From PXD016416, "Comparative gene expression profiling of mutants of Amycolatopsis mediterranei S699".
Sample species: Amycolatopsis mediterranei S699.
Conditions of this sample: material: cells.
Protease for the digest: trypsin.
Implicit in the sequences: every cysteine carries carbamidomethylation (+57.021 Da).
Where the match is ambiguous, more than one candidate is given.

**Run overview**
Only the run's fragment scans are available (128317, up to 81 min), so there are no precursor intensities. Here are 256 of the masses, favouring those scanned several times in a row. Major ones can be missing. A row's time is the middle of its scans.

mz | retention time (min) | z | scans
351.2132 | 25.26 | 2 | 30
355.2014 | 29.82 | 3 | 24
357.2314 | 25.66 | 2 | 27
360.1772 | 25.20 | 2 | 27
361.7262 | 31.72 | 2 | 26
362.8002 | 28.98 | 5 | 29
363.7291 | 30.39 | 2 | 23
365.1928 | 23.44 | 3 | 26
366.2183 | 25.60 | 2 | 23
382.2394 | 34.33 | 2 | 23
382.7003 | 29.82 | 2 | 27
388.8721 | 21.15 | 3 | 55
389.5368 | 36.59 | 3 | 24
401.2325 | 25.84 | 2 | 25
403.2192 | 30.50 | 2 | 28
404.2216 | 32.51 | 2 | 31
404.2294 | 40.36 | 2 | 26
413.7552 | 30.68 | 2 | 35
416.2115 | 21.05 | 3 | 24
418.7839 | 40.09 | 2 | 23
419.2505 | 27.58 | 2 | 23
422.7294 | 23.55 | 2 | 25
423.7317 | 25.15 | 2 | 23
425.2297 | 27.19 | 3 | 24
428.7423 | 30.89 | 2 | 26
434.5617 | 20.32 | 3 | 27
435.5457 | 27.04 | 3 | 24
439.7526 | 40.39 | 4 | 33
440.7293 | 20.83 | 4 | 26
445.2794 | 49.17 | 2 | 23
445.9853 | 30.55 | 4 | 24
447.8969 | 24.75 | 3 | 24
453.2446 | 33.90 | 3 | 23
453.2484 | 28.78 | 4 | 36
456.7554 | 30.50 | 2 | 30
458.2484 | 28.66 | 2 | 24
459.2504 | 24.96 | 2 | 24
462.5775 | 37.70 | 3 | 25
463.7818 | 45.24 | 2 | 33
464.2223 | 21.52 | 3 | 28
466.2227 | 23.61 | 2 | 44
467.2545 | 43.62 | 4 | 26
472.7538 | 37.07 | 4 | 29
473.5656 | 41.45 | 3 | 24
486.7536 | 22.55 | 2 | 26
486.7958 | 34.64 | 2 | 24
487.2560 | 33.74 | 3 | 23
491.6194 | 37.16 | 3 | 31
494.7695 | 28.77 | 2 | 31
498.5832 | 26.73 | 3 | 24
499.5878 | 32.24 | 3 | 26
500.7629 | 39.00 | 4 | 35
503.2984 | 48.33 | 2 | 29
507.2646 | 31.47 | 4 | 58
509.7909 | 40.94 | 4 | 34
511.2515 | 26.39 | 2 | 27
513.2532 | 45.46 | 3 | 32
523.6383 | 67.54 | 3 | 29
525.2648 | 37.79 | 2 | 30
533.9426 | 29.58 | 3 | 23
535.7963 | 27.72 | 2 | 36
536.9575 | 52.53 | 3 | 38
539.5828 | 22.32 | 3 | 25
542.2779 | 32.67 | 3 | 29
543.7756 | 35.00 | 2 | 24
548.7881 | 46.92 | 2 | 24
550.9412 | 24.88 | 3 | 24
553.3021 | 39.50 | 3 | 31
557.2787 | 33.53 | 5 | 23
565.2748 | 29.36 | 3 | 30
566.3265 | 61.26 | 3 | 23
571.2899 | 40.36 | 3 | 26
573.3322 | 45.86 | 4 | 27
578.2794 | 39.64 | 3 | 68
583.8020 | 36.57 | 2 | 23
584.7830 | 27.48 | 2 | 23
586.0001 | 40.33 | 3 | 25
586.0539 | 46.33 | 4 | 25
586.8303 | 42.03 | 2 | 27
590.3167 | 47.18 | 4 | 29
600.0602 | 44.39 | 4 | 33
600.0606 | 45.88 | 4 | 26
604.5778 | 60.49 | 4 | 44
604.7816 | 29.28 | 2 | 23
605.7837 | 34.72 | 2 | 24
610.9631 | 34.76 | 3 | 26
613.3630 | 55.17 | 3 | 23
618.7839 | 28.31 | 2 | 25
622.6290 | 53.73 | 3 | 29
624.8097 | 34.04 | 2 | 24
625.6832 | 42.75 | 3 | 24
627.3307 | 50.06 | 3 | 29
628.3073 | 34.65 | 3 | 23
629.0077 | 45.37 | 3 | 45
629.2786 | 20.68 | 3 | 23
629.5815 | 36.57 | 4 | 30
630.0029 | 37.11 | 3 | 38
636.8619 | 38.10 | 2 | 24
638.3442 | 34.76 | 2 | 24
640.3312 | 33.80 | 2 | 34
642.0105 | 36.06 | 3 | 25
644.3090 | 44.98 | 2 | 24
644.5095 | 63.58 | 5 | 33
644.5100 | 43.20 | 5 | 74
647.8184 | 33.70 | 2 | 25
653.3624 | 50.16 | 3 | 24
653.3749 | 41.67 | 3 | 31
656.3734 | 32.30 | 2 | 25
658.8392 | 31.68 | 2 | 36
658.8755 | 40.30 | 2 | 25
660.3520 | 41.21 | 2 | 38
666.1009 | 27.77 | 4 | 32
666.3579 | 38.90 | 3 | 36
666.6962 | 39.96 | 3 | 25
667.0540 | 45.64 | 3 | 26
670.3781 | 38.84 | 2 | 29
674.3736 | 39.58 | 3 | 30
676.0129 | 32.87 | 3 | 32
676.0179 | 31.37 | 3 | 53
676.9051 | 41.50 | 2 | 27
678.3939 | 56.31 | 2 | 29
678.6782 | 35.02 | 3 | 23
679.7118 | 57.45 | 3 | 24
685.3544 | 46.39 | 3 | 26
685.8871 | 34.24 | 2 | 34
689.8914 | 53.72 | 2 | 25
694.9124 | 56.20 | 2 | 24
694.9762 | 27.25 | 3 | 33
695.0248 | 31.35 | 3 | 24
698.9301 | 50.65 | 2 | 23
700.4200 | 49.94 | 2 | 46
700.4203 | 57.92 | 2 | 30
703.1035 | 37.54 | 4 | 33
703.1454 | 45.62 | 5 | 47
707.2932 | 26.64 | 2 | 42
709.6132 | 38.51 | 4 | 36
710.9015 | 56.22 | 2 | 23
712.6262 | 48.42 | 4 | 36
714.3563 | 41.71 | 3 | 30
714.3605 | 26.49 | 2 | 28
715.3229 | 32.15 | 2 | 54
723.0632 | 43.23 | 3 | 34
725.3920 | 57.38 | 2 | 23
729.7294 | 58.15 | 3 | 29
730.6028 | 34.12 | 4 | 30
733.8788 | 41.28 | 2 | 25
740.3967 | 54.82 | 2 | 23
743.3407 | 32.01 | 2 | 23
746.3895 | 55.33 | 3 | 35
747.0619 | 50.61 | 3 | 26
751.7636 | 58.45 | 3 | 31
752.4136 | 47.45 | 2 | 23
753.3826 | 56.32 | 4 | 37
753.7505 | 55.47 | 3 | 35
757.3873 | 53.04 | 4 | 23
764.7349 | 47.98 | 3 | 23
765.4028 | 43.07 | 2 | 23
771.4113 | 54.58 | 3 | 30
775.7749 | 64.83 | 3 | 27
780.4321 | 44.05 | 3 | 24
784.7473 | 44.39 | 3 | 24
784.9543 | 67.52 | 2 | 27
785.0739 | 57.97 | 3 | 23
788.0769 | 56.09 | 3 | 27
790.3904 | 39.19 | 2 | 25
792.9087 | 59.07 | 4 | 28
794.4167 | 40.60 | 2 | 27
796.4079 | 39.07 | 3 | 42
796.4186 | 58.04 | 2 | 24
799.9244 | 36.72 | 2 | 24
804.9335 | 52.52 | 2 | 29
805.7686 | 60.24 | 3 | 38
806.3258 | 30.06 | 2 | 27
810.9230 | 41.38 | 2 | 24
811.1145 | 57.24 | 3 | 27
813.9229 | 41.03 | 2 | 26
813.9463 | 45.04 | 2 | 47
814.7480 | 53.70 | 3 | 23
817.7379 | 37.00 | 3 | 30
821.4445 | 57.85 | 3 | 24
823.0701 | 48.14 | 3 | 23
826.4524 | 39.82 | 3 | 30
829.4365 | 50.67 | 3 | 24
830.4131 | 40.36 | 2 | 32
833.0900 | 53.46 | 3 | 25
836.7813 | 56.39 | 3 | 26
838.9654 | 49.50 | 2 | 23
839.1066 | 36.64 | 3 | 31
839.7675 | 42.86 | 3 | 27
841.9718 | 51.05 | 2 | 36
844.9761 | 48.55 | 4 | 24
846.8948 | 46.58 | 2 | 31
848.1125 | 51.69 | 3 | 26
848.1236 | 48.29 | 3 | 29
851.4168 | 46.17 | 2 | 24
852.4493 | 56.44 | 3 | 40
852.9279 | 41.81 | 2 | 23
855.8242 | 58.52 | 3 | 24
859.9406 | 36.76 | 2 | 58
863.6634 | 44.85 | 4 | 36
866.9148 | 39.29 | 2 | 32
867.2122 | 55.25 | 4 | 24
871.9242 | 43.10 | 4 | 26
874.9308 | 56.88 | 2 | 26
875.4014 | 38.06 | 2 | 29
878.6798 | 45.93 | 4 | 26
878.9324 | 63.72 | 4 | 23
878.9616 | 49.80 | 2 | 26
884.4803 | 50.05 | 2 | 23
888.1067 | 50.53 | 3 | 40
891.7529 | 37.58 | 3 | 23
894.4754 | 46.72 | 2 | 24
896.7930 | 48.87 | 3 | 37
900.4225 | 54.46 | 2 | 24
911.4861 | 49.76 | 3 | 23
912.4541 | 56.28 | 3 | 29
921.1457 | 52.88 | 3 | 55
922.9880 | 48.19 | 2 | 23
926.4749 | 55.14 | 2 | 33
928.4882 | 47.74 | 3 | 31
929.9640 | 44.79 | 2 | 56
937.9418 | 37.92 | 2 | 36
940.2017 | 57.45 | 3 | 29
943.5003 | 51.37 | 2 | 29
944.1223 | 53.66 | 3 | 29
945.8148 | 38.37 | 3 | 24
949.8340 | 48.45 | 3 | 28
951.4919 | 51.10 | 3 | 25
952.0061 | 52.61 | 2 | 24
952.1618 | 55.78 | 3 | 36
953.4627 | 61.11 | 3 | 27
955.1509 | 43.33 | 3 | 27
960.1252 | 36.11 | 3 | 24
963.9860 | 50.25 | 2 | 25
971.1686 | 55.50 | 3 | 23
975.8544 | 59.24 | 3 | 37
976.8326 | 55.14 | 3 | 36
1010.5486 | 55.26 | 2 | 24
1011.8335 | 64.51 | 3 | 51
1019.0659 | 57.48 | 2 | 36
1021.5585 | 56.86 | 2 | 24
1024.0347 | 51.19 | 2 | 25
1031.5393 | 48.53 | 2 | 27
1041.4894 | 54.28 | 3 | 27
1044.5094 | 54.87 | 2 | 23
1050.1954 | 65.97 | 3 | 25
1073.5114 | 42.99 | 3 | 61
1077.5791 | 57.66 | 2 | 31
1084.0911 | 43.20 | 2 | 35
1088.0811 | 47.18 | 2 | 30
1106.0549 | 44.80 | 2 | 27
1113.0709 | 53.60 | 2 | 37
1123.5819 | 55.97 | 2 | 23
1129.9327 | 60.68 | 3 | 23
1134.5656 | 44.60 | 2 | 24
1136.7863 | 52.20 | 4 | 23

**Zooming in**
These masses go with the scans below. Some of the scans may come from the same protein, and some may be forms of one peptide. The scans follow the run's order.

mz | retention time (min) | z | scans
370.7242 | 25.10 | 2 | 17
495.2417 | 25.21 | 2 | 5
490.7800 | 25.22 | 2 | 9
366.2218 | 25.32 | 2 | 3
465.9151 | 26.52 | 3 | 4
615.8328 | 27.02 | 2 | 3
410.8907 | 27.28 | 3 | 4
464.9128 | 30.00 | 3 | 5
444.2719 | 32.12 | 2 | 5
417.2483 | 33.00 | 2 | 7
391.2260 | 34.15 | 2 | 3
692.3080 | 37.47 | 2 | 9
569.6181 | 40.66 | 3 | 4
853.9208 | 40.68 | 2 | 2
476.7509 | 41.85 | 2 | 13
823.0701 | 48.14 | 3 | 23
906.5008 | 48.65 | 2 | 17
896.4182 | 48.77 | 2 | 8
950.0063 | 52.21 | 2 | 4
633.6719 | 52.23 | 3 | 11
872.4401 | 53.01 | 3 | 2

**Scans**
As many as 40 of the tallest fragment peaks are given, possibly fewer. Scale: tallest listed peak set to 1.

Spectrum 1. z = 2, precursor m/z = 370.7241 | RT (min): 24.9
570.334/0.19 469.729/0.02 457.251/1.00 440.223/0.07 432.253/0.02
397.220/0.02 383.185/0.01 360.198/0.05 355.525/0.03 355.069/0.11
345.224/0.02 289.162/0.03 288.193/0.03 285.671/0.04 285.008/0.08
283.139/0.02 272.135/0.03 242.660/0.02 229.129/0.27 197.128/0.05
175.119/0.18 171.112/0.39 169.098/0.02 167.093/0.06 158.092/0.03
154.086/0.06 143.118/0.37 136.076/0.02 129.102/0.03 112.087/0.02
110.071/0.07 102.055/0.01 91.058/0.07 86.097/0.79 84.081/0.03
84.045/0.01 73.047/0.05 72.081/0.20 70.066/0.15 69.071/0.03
Sequence: AVIPANR - 99%
Annotated peaks:
70.07,imm(P)
72.08,imm(V)
86.10,imm(L/I)
112.09,imm(R-17)
143.12,a2
158.09,y1-17
169.10,internal PA
171.11,b2
175.12,y1
229.13,y4^2
272.14,y2-17
283.14,internal PAN
285.67,y5^2
289.16,y2
360.20,y3
440.22,y4-17
457.25,y4
570.33,y5

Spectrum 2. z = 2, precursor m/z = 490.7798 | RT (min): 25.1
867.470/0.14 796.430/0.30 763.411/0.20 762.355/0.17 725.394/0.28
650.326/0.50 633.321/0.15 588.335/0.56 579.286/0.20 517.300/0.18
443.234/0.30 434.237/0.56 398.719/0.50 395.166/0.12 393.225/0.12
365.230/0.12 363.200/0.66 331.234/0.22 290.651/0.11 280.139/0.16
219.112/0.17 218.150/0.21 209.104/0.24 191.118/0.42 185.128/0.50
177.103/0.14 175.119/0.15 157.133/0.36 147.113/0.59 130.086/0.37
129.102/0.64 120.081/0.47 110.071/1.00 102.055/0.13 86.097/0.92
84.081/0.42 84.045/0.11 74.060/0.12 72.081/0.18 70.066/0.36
Sequence: IAAHAADLAK - 99%
Annotated peaks:
84.08,imm(K-17)
86.10,imm(L/I)
110.07,imm(H)
129.10,y1-18
130.09,y1-17
147.11,y1
157.13,a2
185.13,b2
209.10,internal AH
218.15,y2
280.14,internal AAH
331.23,y3
363.20,y7^2
365.23,a4
393.23,b4
395.17,internal HAAD
398.72,y8^2
434.24,y9^2
517.30,y5
588.34,y6
650.33,b7
725.39,y7
763.41,b8
796.43,y8
867.47,y9

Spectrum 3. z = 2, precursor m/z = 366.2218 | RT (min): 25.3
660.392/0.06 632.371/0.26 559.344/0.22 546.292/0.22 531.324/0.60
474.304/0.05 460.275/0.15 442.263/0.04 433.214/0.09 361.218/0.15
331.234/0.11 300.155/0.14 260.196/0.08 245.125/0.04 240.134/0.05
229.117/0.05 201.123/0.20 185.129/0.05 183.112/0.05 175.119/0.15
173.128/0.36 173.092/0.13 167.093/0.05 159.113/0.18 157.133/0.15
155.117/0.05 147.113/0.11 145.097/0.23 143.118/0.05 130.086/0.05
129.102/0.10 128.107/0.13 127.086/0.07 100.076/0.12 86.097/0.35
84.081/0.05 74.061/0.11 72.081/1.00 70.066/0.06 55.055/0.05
Sequence: VTGIVSR - 85%; alternatively none of these - 15%
Annotated peaks:
72.08,imm(V)
74.06,imm(T)
86.10,imm(L/I)
173.13,a2
175.12,y1
183.11,b2-18
201.12,b2
240.13,b3-18
245.13,y2-17
361.22,y3
474.30,y4
531.32,y5
632.37,y6
Further peaks fit a co-eluting peptide: ATVEALK/2 at m/z 366.22, with y1 147.11, b2 173.09, y2 260.20, y3 331.23, y4 460.28, y5 559.34, y6 660.39

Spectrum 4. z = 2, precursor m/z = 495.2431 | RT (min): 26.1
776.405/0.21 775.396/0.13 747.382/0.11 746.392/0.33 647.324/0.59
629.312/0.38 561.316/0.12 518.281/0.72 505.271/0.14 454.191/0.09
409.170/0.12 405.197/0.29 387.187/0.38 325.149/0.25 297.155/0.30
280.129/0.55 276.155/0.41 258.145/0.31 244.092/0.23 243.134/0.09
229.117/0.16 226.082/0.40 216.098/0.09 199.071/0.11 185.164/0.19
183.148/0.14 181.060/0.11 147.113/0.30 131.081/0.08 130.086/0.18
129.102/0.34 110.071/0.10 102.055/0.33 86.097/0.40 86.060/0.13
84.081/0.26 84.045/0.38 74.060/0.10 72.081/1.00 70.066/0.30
Sequence: ENVELEEK - 99%
Annotated peaks:
72.08,imm(V)
84.05,imm(E-18)
84.08,imm(K-17)
86.10,imm(L/I)
102.06,a1
129.10,y1-18
130.09,y1-17
147.11,y1
216.10,a2
226.08,b2-18
229.12,internal VE
243.13,internal EL
244.09,b2
258.15,y2-18
276.16,y2
325.15,b3-18
387.19,y3-18
405.20,y3
454.19,b4-18
518.28,y4
629.31,y5-18
647.32,y5
746.39,y6

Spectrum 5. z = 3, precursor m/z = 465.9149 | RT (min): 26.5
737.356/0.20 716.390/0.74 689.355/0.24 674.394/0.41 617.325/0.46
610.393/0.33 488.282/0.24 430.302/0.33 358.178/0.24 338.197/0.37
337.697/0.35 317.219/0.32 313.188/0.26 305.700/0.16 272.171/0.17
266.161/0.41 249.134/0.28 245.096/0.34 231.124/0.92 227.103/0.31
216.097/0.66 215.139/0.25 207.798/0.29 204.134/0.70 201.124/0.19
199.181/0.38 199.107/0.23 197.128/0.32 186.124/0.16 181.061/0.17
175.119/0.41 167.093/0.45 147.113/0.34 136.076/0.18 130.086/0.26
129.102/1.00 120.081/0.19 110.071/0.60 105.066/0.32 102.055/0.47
Sequence: KHPETEPM(+15.99)IIGK - 99%
Annotated peaks:
102.06,imm(E)
110.07,imm(H)
129.10,y1-18
130.09,y1-17
147.11,y1
186.12,y2-18
204.13,y2
249.13,b2-17
266.16,b2
305.70,y6-64^2
317.22,y3
337.70,y6^2
358.18,internal PM(+15.99)I
430.30,y4
610.39,y6-64
674.39,y6

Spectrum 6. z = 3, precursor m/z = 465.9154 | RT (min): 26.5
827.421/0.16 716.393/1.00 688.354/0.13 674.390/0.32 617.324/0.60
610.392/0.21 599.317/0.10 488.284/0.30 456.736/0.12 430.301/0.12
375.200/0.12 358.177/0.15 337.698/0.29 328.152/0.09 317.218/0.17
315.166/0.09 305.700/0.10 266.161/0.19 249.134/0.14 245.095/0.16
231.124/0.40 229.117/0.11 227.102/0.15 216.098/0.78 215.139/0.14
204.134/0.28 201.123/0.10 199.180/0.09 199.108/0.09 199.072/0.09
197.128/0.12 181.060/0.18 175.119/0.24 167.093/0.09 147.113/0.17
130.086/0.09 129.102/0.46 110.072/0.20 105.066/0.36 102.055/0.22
Same precursor as scan 5 and at about the same time. Recurring here: that scan's b2, y1, y2, y3, y4, y6 and y6^2.
Sequence: KHPETEPM(+15.99)IIGK - 99%
Annotated peaks:
102.06,imm(E)
110.07,imm(H)
129.10,y1-18
130.09,y1-17
147.11,y1
204.13,y2
249.13,b2-17
266.16,b2
305.70,y6-64^2
317.22,y3
328.15,internal PET
337.70,y6^2
358.18,internal PM(+15.99)I
430.30,y4
610.39,y6-64
674.39,y6
Further peaks fit a co-eluting peptide: SQVELAER/2 at m/z 466.25, with y1 175.12, b2 216.10, b3 315.17, y3 375.20, y4 488.28, y5 617.32, y6 716.39

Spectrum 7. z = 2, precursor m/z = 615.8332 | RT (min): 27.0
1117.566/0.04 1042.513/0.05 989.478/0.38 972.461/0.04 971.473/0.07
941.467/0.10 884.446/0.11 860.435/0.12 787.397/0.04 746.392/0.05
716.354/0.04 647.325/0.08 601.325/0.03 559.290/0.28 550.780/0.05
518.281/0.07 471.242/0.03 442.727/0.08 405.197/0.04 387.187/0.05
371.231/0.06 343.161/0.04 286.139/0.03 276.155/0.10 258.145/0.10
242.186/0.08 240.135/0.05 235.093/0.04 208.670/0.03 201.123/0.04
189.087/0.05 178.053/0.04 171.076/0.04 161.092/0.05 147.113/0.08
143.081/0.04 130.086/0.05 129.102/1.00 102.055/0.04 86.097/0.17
Relative to scan 4, this peptide measures about 241.18 Da heavier. Recurring here: that scan's y1, y2, y3, y4, y5 and y6.
Sequence: IKENVELEEK - 99%
Annotated peaks:
86.10,imm(L/I)
102.06,imm(E)
129.10,y1-18
130.09,y1-17
147.11,y1
242.19,b2
258.15,y2-18
276.16,y2
343.16,internal ENV
371.23,b3
387.19,y3-18
405.20,y3
471.24,internal VELE
518.28,y4
550.78,y9-17^2
559.29,y9^2
647.33,y5
746.39,y6
860.44,y7
971.47,y8-18
989.48,y8
1117.57,y9

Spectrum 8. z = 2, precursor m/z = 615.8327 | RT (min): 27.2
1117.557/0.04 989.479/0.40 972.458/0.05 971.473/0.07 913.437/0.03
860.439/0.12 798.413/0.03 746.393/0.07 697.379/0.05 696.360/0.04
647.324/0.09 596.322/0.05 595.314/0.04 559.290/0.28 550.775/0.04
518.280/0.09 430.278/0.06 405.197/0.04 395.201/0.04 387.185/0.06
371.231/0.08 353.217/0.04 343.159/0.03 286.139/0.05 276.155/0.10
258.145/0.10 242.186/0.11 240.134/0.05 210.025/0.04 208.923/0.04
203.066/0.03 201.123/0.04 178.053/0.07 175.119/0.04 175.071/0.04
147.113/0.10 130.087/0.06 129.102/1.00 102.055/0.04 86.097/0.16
The same precursor as scan 7 and at about the same time. Shared peaks include that scan's y2, y3, y4, y5, y6, y7, y8 and y9^2.
Sequence: IKENVELEEK - 99%
Annotated peaks:
86.10,imm(L/I)
102.06,imm(E)
129.10,y1-18
130.09,y1-17
147.11,y1
242.19,b2
258.15,y2-18
276.16,y2
343.16,internal ENV
353.22,b3-18
371.23,b3
387.19,y3-18
405.20,y3
518.28,y4
550.78,y9-17^2
559.29,y9^2
647.32,y5
696.36,b6-17
746.39,y6
860.44,y7
971.47,y8-18
972.46,y8-17
989.48,y8

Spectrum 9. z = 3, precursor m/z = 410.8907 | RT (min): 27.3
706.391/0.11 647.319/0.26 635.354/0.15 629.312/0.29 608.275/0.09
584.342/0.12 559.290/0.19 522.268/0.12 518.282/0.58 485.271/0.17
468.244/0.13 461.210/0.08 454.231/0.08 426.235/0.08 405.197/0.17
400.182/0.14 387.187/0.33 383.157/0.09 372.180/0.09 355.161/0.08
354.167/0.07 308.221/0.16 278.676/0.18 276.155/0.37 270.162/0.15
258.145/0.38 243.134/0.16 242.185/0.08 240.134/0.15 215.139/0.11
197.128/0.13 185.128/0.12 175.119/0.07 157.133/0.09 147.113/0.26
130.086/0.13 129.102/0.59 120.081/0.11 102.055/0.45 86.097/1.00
Same neutral mass as scan 8, at another charge and at about the same time. The peaks in common include that scan's b2, y1, y2, y3, y4, y5 and y9^2.
Sequence: IKENVELEEK - 99%
Annotated peaks:
86.10,imm(L/I)
102.06,imm(E)
129.10,y1-18
130.09,y1-17
147.11,y1
215.14,internal EL-28
242.19,b2
243.13,internal EL
258.15,y2-18
276.16,y2
387.19,y3-18
405.20,y3
468.24,b4-17
485.27,b4
518.28,y4
559.29,y9^2
584.34,b5
629.31,y5-18
647.32,y5

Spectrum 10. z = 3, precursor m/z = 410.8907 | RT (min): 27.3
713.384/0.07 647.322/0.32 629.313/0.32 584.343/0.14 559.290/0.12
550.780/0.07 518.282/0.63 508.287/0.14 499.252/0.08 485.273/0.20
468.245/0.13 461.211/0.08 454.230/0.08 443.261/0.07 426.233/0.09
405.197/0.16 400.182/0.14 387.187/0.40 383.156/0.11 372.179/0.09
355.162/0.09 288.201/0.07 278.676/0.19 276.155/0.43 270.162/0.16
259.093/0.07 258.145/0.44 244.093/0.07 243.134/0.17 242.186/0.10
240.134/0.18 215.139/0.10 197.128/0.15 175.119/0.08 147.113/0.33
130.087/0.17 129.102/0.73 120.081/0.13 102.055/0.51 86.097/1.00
The same precursor as scan 9 and at about the same time. The peaks in common include scan 9's b4, b5, y1, y2, y3, y4, y5 and y9^2.
Sequence: IKENVELEEK - 99%
Annotated peaks:
86.10,imm(L/I)
102.06,imm(E)
129.10,y1-18
130.09,y1-17
147.11,y1
215.14,internal EL-28
242.19,b2
243.13,internal EL
244.09,internal EN
258.15,y2-18
259.09,internal EE
276.16,y2
372.18,internal ELE
387.19,y3-18
405.20,y3
468.25,b4-17
485.27,b4
518.28,y4
550.78,y9-17^2
559.29,y9^2
584.34,b5
629.31,y5-18
647.32,y5
713.38,b6

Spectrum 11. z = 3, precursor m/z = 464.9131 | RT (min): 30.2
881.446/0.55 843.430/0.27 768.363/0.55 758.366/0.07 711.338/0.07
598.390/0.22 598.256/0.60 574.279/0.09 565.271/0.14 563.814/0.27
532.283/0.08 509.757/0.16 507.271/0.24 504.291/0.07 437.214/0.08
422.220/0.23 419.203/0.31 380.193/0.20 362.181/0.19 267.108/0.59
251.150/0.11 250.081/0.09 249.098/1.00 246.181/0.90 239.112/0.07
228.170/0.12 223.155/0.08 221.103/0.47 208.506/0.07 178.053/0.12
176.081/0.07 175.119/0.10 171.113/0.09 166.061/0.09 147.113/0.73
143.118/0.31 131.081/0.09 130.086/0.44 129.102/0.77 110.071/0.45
Sequence: EHLGLPNRDDVK - 99%
Annotated peaks:
110.07,imm(H)
129.10,y1-18
130.09,y1-17
143.12,internal LG-28
147.11,y1
171.11,internal LG
223.16,internal HL-28
228.17,y2-18
239.11,a2
246.18,y2
249.10,b2-18
251.15,internal HL
267.11,b2
362.18,b3-18
380.19,b3
419.20,b4-18
422.22,y7^2
437.21,b4
507.27,y9^2
532.28,b5-18
563.81,y10^2
565.27,b10-18^2
574.28,b10^2
598.26,internal PNRDD
843.43,y7

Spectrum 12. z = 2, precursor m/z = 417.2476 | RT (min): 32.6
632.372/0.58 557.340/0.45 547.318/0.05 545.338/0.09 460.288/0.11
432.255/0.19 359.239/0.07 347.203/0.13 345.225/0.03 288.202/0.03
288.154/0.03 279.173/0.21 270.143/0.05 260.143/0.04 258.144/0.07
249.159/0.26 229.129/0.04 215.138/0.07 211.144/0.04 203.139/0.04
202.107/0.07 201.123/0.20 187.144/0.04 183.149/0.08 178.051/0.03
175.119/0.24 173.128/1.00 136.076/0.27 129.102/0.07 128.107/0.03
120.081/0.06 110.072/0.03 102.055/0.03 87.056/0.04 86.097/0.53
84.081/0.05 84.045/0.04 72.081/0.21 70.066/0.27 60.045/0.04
Sequence: YIPLTAR - 95%
Annotated peaks:
70.07,imm(P)
86.10,imm(L/I)
136.08,imm(Y)
175.12,y1
183.15,internal IP-28
187.14,internal LT-28
211.14,internal IP
215.14,internal LT
229.13,y2-17
249.16,a2
279.17,y5^2
347.20,y3
460.29,y4
557.34,y5
Further peaks fit a co-eluting peptide: SISISVAR/2 at m/z 416.75, with b2 201.12, b3 288.15, y3 345.23, y4 432.26, y5 545.34, y6 632.37

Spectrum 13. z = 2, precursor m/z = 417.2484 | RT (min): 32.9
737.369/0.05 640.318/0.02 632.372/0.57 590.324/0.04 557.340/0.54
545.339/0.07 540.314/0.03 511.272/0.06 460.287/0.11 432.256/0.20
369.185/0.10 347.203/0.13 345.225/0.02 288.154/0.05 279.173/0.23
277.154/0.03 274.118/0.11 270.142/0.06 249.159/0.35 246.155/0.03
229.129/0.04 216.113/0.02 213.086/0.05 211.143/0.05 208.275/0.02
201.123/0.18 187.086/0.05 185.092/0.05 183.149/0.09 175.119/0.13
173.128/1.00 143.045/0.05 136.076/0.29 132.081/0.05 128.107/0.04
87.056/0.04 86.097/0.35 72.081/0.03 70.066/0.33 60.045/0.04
Same precursor as scan 12 and at about the same time. Shared peaks include scan 12's y1, y3, y4, y5 and y5^2.
Sequence: YIPLTAR - 99%
Annotated peaks:
70.07,imm(P)
86.10,imm(L/I)
136.08,imm(Y)
175.12,y1
183.15,internal IP-28
211.14,internal IP
229.13,y2-17
246.16,y2
249.16,a2
277.15,b2
279.17,y5^2
347.20,y3
460.29,y4
540.31,y5-17
557.34,y5
Further peaks fit a co-eluting peptide: SISISVAR/2 at m/z 416.75, with b2 201.12, b3 288.15, y3 345.23, y4 432.26, y5 545.34, y6 632.37

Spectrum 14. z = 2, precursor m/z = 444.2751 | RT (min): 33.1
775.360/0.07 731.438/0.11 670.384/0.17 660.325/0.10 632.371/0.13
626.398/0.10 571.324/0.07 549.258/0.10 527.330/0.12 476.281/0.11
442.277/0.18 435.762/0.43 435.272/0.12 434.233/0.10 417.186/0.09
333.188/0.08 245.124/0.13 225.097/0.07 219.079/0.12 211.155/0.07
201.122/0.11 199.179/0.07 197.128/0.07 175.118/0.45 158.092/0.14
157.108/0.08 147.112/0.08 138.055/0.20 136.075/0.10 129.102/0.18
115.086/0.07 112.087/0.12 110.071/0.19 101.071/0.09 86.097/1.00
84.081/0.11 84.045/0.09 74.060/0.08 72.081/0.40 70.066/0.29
Sequence: RVTGIVSR - 99%
Annotated peaks:
72.08,imm(V)
74.06,imm(T)
86.10,imm(L/I)
112.09,imm(R-17)
157.11,y1-18
158.09,y1-17
175.12,y1
201.12,internal VT
245.12,y2-17
435.27,prec-18^2
435.76,prec-17^2
527.33,b5
626.40,b6
632.37,y6
731.44,y7

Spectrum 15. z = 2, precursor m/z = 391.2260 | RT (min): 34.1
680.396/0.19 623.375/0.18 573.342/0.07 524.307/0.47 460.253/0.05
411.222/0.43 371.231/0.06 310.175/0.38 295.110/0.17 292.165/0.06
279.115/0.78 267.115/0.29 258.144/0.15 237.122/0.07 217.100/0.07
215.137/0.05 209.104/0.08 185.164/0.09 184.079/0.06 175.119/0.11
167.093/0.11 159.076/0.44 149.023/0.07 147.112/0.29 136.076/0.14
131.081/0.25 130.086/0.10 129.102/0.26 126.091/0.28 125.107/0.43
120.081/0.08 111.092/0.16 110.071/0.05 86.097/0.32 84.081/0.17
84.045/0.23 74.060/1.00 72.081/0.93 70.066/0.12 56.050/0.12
Sequence: TGVITYK - 99%
Annotated peaks:
72.08,imm(V)
74.06,a1
84.08,imm(K-17)
86.10,imm(L/I)
129.10,y1-18
130.09,y1-17
131.08,a2
136.08,imm(Y)
147.11,y1
159.08,b2
215.14,internal IT
258.14,b3
292.17,y2-18
310.18,y2
371.23,b4
411.22,y3
524.31,y4
623.38,y5
680.40,y6

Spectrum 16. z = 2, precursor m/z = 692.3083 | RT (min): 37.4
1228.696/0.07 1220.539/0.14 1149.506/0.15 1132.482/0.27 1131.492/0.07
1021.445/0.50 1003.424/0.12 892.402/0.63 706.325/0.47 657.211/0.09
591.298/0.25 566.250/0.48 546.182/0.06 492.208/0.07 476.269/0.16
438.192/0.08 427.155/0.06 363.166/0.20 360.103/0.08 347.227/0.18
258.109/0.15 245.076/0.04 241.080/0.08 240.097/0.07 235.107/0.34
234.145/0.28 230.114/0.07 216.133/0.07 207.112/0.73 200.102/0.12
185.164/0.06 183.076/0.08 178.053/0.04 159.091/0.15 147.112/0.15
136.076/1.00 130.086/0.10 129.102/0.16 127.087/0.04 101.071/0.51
Sequence: YAQEWDDELSK - 99%
Annotated peaks:
101.07,imm(Q)
129.10,y1-18
130.09,y1-17
136.08,imm(Y)
147.11,y1
159.09,imm(W)
200.10,internal AQ
207.11,a2
216.13,y2-18
230.11,internal QE-28
234.15,y2
235.11,b2
240.10,internal QE-18
245.08,internal DE
258.11,internal QE
347.23,y3
360.10,internal DDE
363.17,b3
438.19,y7-17^2
476.27,y4
492.21,b4
546.18,internal EWDD
566.25,y9-18^2
591.30,y5
706.33,y6
892.40,y7
1021.45,y8
1131.49,y9-18
1132.48,y9-17
1149.51,y9
1220.54,y10

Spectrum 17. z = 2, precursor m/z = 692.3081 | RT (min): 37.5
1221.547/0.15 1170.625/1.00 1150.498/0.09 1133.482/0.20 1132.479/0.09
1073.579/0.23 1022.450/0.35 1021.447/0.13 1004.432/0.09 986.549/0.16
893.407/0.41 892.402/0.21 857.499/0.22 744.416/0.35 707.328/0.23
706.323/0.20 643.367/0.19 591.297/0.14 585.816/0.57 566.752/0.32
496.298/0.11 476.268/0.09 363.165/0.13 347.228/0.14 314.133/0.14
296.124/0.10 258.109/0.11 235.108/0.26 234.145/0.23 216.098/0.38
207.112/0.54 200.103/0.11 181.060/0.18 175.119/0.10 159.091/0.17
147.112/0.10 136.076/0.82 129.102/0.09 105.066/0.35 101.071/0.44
Same precursor as scan 16 and at about the same time. The peaks in common include that scan's y1, y2, y3, y4, y5, y6, y7 and y8.
Sequence: YAQEWDDELSK - 99%
Annotated peaks:
101.07,imm(Q)
129.10,y1-18
136.08,imm(Y)
147.11,y1
159.09,imm(W)
207.11,a2
234.15,y2
235.11,b2
347.23,y3
363.17,b3
476.27,y4
591.30,y5
706.32,y6
892.40,y7
1021.45,y8

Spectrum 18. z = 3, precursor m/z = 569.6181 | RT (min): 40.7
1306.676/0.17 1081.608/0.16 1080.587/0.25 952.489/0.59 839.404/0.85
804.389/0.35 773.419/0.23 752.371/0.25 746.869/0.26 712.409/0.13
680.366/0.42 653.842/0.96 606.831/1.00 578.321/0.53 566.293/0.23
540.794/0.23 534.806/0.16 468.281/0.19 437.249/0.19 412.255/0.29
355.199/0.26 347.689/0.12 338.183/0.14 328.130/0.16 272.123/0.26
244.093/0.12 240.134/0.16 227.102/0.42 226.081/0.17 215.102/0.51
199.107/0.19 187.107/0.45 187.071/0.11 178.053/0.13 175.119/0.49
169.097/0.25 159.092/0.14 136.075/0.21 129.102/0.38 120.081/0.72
Sequence: VDGEPEKLSWEVYR - 99%
Annotated peaks:
136.08,imm(Y)
159.09,imm(W)
175.12,y1
187.07,internal GE
187.11,a2
199.11,internal EP-28
215.10,b2
227.10,internal EP
272.12,b3
338.18,y2
355.20,internal PEK
437.25,y3
468.28,internal PEKL
540.79,y8^2
566.29,y4
653.84,y10^2
746.87,y12^2
752.37,y5
804.39,y13^2
839.40,y6
952.49,y7
1080.59,y8
1306.68,y10

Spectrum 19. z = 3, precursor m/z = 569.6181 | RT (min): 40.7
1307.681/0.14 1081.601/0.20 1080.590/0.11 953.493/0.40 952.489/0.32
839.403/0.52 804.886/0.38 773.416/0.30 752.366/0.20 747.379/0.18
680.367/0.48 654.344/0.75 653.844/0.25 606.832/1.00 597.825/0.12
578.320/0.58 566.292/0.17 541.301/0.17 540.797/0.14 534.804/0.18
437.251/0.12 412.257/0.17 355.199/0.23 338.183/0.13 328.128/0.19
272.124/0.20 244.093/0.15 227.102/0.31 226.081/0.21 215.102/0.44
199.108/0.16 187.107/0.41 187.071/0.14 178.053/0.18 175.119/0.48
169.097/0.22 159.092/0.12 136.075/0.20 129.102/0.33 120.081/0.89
Same precursor as scan 18 and at about the same time. The peaks in common include scan 18's y3, y4, y5, y6, y7, y8, y8^2 and y10^2.
Sequence: VDGEPEKLSWEVYR - 99%
Annotated peaks:
136.08,imm(Y)
159.09,imm(W)
175.12,y1
187.11,a2
215.10,b2
272.12,b3
338.18,y2
355.20,internal PEK
437.25,y3
540.80,y8^2
541.30,y8^2 isotope
566.29,y4
653.84,y10^2
752.37,y5
839.40,y6
952.49,y7
1080.59,y8

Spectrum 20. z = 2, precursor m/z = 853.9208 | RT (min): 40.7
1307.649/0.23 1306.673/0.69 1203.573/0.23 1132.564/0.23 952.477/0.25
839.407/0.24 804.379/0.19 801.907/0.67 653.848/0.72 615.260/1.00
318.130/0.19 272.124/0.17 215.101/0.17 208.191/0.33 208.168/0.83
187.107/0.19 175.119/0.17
Same neutral mass as scan 18, in a different charge state and at about the same time. The peaks in common include that scan's b2, b3, y1, y6, y7, y10, y10^2 and y13^2.
Sequence: VDGEPEKLSWEVYR - 99%
Annotated peaks:
175.12,y1
187.11,a2
215.10,b2
272.12,b3
653.85,y10^2
804.38,y13^2
839.41,y6
952.48,y7
1306.67,y10

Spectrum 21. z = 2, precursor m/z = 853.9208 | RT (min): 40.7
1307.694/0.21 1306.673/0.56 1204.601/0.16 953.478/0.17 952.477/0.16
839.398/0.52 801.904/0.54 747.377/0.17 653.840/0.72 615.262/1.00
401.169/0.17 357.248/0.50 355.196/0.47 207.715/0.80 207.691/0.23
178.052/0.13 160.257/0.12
The same precursor as scan 20 and at about the same time. Shared peaks include scan 20's y6, y7, y10 and y10^2.
Sequence: VDGEPEKLSWEVYR - 60%; alternatively none of these - 40%
Annotated peaks:
355.20,internal PEK
401.17,b4
653.84,y10^2
839.40,y6
952.48,y7
953.48,y7 isotope
1306.67,y10

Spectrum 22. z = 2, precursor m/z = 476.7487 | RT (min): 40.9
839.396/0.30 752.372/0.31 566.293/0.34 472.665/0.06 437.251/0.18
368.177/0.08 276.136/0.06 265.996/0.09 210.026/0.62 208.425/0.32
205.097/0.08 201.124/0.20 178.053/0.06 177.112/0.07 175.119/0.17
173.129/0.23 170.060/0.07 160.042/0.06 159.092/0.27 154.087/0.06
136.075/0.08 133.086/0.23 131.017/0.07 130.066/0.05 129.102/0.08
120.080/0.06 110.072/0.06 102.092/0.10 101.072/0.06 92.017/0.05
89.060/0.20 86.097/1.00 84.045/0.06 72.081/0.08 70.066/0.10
Against scan 18, this peptide measures about 754.35 Da lighter. The peaks in common include scan 18's y1, y3, y4, y5 and y6.
Sequence: LSWEVYR - 99%
Annotated peaks:
72.08,imm(V)
84.05,imm(E-18)
86.10,imm(L/I)
136.08,imm(Y)
159.09,imm(W)
173.13,a2
175.12,y1
201.12,b2
368.18,y5-17^2
437.25,y3
566.29,y4
752.37,y5
839.40,y6

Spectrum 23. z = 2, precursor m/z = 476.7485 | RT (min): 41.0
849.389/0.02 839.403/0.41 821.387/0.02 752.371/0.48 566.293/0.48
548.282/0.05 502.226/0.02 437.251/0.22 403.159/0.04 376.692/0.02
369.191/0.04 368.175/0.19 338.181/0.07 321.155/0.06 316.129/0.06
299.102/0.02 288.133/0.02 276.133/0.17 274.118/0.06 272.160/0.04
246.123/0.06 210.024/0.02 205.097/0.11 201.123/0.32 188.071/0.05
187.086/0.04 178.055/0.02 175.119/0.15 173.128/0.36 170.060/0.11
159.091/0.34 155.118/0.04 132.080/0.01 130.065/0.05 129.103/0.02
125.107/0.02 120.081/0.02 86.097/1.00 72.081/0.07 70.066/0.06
The same precursor as scan 22 and at about the same time. Shared peaks include scan 22's b2, y1, y3, y4, y5 and y6.
Sequence: LSWEVYR - 99%
Annotated peaks:
72.08,imm(V)
86.10,imm(L/I)
159.09,imm(W)
173.13,a2
175.12,y1
201.12,b2
246.12,internal SW-28
274.12,internal SW
288.13,internal WE-28
316.13,internal WE
321.16,y2-17
338.18,y2
368.18,y5-17^2
369.19,b3-18
376.69,y5^2
403.16,internal SWE
437.25,y3
502.23,internal SWEV
548.28,y4-18
566.29,y4
752.37,y5
821.39,y6-18
839.40,y6

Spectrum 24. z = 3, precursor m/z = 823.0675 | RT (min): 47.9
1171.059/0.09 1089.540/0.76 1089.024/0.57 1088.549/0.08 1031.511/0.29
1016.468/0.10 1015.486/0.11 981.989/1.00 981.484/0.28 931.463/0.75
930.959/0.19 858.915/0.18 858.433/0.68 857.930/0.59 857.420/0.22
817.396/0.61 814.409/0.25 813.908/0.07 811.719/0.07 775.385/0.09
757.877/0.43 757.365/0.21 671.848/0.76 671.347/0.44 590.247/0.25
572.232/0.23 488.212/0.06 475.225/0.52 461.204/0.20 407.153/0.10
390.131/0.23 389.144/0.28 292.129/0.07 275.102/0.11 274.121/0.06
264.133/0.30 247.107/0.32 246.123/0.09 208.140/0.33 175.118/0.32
Sequence: QYDVTFSLGDGLRPGSIADANDR - 99%
Annotated peaks:
175.12,y1
264.13,a2
274.12,b2-18
275.10,b2-17
292.13,b2
389.14,b3-18
390.13,b3-17
407.15,b3
475.23,y4
488.21,b4-18
572.23,y5-18
590.25,y5
671.35,y13^2
757.37,y15^2
775.39,b14^2
813.91,y16^2
817.40,prec-17^3
857.42,y17^2
930.96,y18^2
981.48,y19^2
1015.49,y10
1088.55,y21^2
1089.54,b21^2

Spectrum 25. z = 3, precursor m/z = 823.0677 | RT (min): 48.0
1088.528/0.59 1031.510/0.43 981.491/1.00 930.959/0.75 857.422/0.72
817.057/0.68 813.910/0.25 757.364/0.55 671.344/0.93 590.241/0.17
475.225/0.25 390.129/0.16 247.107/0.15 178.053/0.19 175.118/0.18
The same precursor as scan 24 and at about the same time. Shared peaks include scan 24's y5, y13^2, y15^2, y16^2, y17^2, y18^2, y19^2 and y21^2.
Sequence: QYDVTFSLGDGLRPGSIADANDR - 90%
Annotated peaks:
175.12,y1
390.13,b3-17
475.23,y4
590.24,y5
671.34,y13^2
757.36,y15^2
813.91,y16^2
817.06,prec-18^3
857.42,y17^2
930.96,y18^2
981.49,y19^2
1088.53,y21^2

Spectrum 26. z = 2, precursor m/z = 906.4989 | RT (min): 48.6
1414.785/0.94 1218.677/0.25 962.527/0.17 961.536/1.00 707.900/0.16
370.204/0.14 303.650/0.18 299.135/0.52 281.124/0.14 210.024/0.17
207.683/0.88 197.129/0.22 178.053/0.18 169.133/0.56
Sequence: NSPVPVGTVPIYQALEK - 90%
Annotated peaks:
169.13,internal PV-28
197.13,internal PV
281.12,b3-18
299.14,b3
707.90,y13^2
961.54,y8
1218.68,y11
1414.79,y13

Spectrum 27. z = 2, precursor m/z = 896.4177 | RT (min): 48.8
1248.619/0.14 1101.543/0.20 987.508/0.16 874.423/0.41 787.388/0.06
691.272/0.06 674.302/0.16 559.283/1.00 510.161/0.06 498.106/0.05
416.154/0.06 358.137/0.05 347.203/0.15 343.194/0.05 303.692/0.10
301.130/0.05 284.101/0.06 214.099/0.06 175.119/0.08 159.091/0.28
Sequence: WNDQFNLSLDPDTAR - 99%
Annotated peaks:
159.09,imm(W)
175.12,y1
284.10,b2-17
301.13,b2
347.20,y3
358.14,internal NDQ
416.15,b3
559.28,y5
674.30,y6
787.39,y7
874.42,y8
987.51,y9
1101.54,y10
1248.62,y11

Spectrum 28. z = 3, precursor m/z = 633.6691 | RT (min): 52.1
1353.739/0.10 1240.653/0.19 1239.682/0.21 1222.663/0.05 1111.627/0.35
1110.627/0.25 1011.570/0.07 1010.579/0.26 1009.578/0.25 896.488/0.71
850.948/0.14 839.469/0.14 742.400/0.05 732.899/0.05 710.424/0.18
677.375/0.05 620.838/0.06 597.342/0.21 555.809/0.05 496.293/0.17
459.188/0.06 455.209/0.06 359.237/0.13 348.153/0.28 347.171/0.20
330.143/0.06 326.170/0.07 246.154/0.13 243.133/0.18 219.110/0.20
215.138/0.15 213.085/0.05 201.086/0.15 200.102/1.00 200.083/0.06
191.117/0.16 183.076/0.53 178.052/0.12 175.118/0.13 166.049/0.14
Sequence: AQFAELETLGELTHIAR - 99%
Annotated peaks:
175.12,y1
183.08,b2-17
191.12,internal FA-28
200.10,b2
201.09,internal AE
215.14,internal TL
219.11,internal FA
243.13,internal EL
246.15,y2
330.14,b3-17
347.17,b3
348.15,internal FAE
359.24,y3
496.29,y4
555.81,y10^2
597.34,y5
710.42,y6
839.47,y7
896.49,y8
1009.58,y9
1010.58,y9 isotope
1110.63,y10
1239.68,y11

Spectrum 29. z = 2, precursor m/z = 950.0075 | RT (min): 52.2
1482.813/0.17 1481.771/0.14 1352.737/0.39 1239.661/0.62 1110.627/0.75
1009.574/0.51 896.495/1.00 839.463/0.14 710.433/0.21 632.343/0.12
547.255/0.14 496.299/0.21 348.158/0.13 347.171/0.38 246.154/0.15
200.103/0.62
The same neutral mass as scan 28, at another charge and at about the same time. Shared peaks include scan 28's y2, y4, y6, y7, y8, y9, y10 and y11.
Sequence: AQFAELETLGELTHIAR - 99%
Annotated peaks:
200.10,b2
246.15,y2
347.17,b3
496.30,y4
547.26,b5
710.43,y6
839.46,y7
896.50,y8
1009.57,y9
1110.63,y10
1239.66,y11
1352.74,y12
1481.77,y13

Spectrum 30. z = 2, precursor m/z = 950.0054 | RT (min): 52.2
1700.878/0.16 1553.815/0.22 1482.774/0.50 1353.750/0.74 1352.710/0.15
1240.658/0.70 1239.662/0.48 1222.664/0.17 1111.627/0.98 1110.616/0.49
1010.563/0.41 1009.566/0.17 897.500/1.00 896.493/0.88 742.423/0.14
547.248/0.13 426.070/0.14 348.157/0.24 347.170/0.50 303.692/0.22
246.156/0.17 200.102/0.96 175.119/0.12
The same precursor as scan 29 and at about the same time. Recurring here: scan 29's b2, b3, b5, y2, y8, y9, y10 and y11.
Sequence: AQFAELETLGELTHIAR - 99%
Annotated peaks:
175.12,y1
200.10,b2
246.16,y2
347.17,b3
547.25,b5
896.49,y8
897.50,y8 isotope
1009.57,y9
1110.62,y10
1239.66,y11
1240.66,y11 isotope

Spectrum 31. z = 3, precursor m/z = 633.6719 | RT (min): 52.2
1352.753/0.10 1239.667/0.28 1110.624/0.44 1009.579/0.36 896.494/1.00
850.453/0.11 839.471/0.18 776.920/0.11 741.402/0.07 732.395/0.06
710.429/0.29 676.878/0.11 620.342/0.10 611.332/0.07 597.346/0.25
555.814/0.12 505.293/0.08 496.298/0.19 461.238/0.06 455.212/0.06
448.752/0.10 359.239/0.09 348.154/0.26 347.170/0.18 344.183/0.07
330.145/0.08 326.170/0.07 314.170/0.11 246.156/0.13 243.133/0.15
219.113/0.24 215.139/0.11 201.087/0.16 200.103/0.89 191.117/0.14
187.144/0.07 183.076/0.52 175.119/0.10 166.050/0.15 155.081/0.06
Same neutral mass as scan 30, at another charge and at about the same time. Shared peaks include that scan's b2, b3, y1, y2, y8, y9, y10 and y11.
Sequence: AQFAELETLGELTHIAR - 99%
Annotated peaks:
175.12,y1
183.08,b2-17
187.14,internal TL-28
191.12,internal FA-28
200.10,b2
201.09,internal AE
215.14,internal TL
219.11,internal FA
243.13,internal EL
246.16,y2
314.17,internal AEL
326.17,internal LET-18
330.15,b3-17
344.18,internal LET
347.17,b3
348.15,internal FAE
359.24,y3
448.75,y8^2
461.24,internal FAEL
496.30,y4
505.29,y9^2
555.81,y10^2
597.35,y5
611.33,y11-18^2
620.34,y11^2
676.88,y12^2
710.43,y6
732.40,y13-18^2
741.40,y13^2
776.92,y14^2
839.47,y7
850.45,y15^2
896.49,y8
1009.58,y9
1110.62,y10
1239.67,y11
1352.75,y12

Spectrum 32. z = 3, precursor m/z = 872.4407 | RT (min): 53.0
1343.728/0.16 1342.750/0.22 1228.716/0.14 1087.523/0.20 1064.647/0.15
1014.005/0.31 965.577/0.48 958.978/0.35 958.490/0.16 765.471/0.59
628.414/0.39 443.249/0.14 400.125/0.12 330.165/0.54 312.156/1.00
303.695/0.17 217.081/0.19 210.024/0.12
Sequence: DTIIEQCEQGVDYVTVHAGVLLR - 90%
Annotated peaks:
217.08,b2
312.16,b3-18
330.17,b3
443.25,b4
628.41,y6
765.47,y7
958.49,y17^2
965.58,y9
1014.01,y18-17^2
1064.65,y10
1342.75,y12

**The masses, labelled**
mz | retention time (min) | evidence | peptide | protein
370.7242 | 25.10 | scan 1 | AVIPANR | thiC
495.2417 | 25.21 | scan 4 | ENVELEEK | thiC
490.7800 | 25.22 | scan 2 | IAAHAADLAK | thiC
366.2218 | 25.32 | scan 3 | VTGIVSR | thiC
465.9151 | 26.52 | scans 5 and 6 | KHPETEPM(+15.99)IIGK | thiC
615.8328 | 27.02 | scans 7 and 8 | IKENVELEEK | thiC
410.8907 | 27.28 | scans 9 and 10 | IKENVELEEK | thiC
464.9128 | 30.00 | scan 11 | EHLGLPNRDDVK | thiC
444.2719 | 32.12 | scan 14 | RVTGIVSR | thiC
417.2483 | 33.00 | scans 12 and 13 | YIPLTAR | thiC
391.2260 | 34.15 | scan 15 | TGVITYK | thiC
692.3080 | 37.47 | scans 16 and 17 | YAQEWDDELSK | thiC
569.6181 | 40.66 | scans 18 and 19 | VDGEPEKLSWEVYR | thiC
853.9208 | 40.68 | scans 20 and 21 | VDGEPEKLSWEVYR | thiC
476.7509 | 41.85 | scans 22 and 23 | LSWEVYR | thiC
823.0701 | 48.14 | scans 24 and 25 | QYDVTFSLGDGLRPGSIADANDR | thiC
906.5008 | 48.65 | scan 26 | NSPVPVGTVPIYQALEK | thiC
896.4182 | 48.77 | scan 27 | WNDQFNLSLDPDTAR | thiC
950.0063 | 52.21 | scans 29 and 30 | AQFAELETLGELTHIAR | thiC
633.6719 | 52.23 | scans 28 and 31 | AQFAELETLGELTHIAR | thiC
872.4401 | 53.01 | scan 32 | DTIIEQCEQGVDYVTVHAGVLLR | thiC

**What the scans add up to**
- Scans 1, 2, 3, 4, 5, 6, 7, 8, 9, 10, 11, 12, 13, 14, 15, 16, 17, 18, 19, 20, 22, 23, 24, 25, 26, 27, 28, 29, 30, 31 and 32: 18 peptides of Phosphomethylpyrimidine synthase (thiC, A0A9R0P6K7). These scans cover residues 111-129, 185-253, 284-323, 342-351, 399-427, 431-441 and 448-462 of its 536 residues. Scan 21 may belong here too.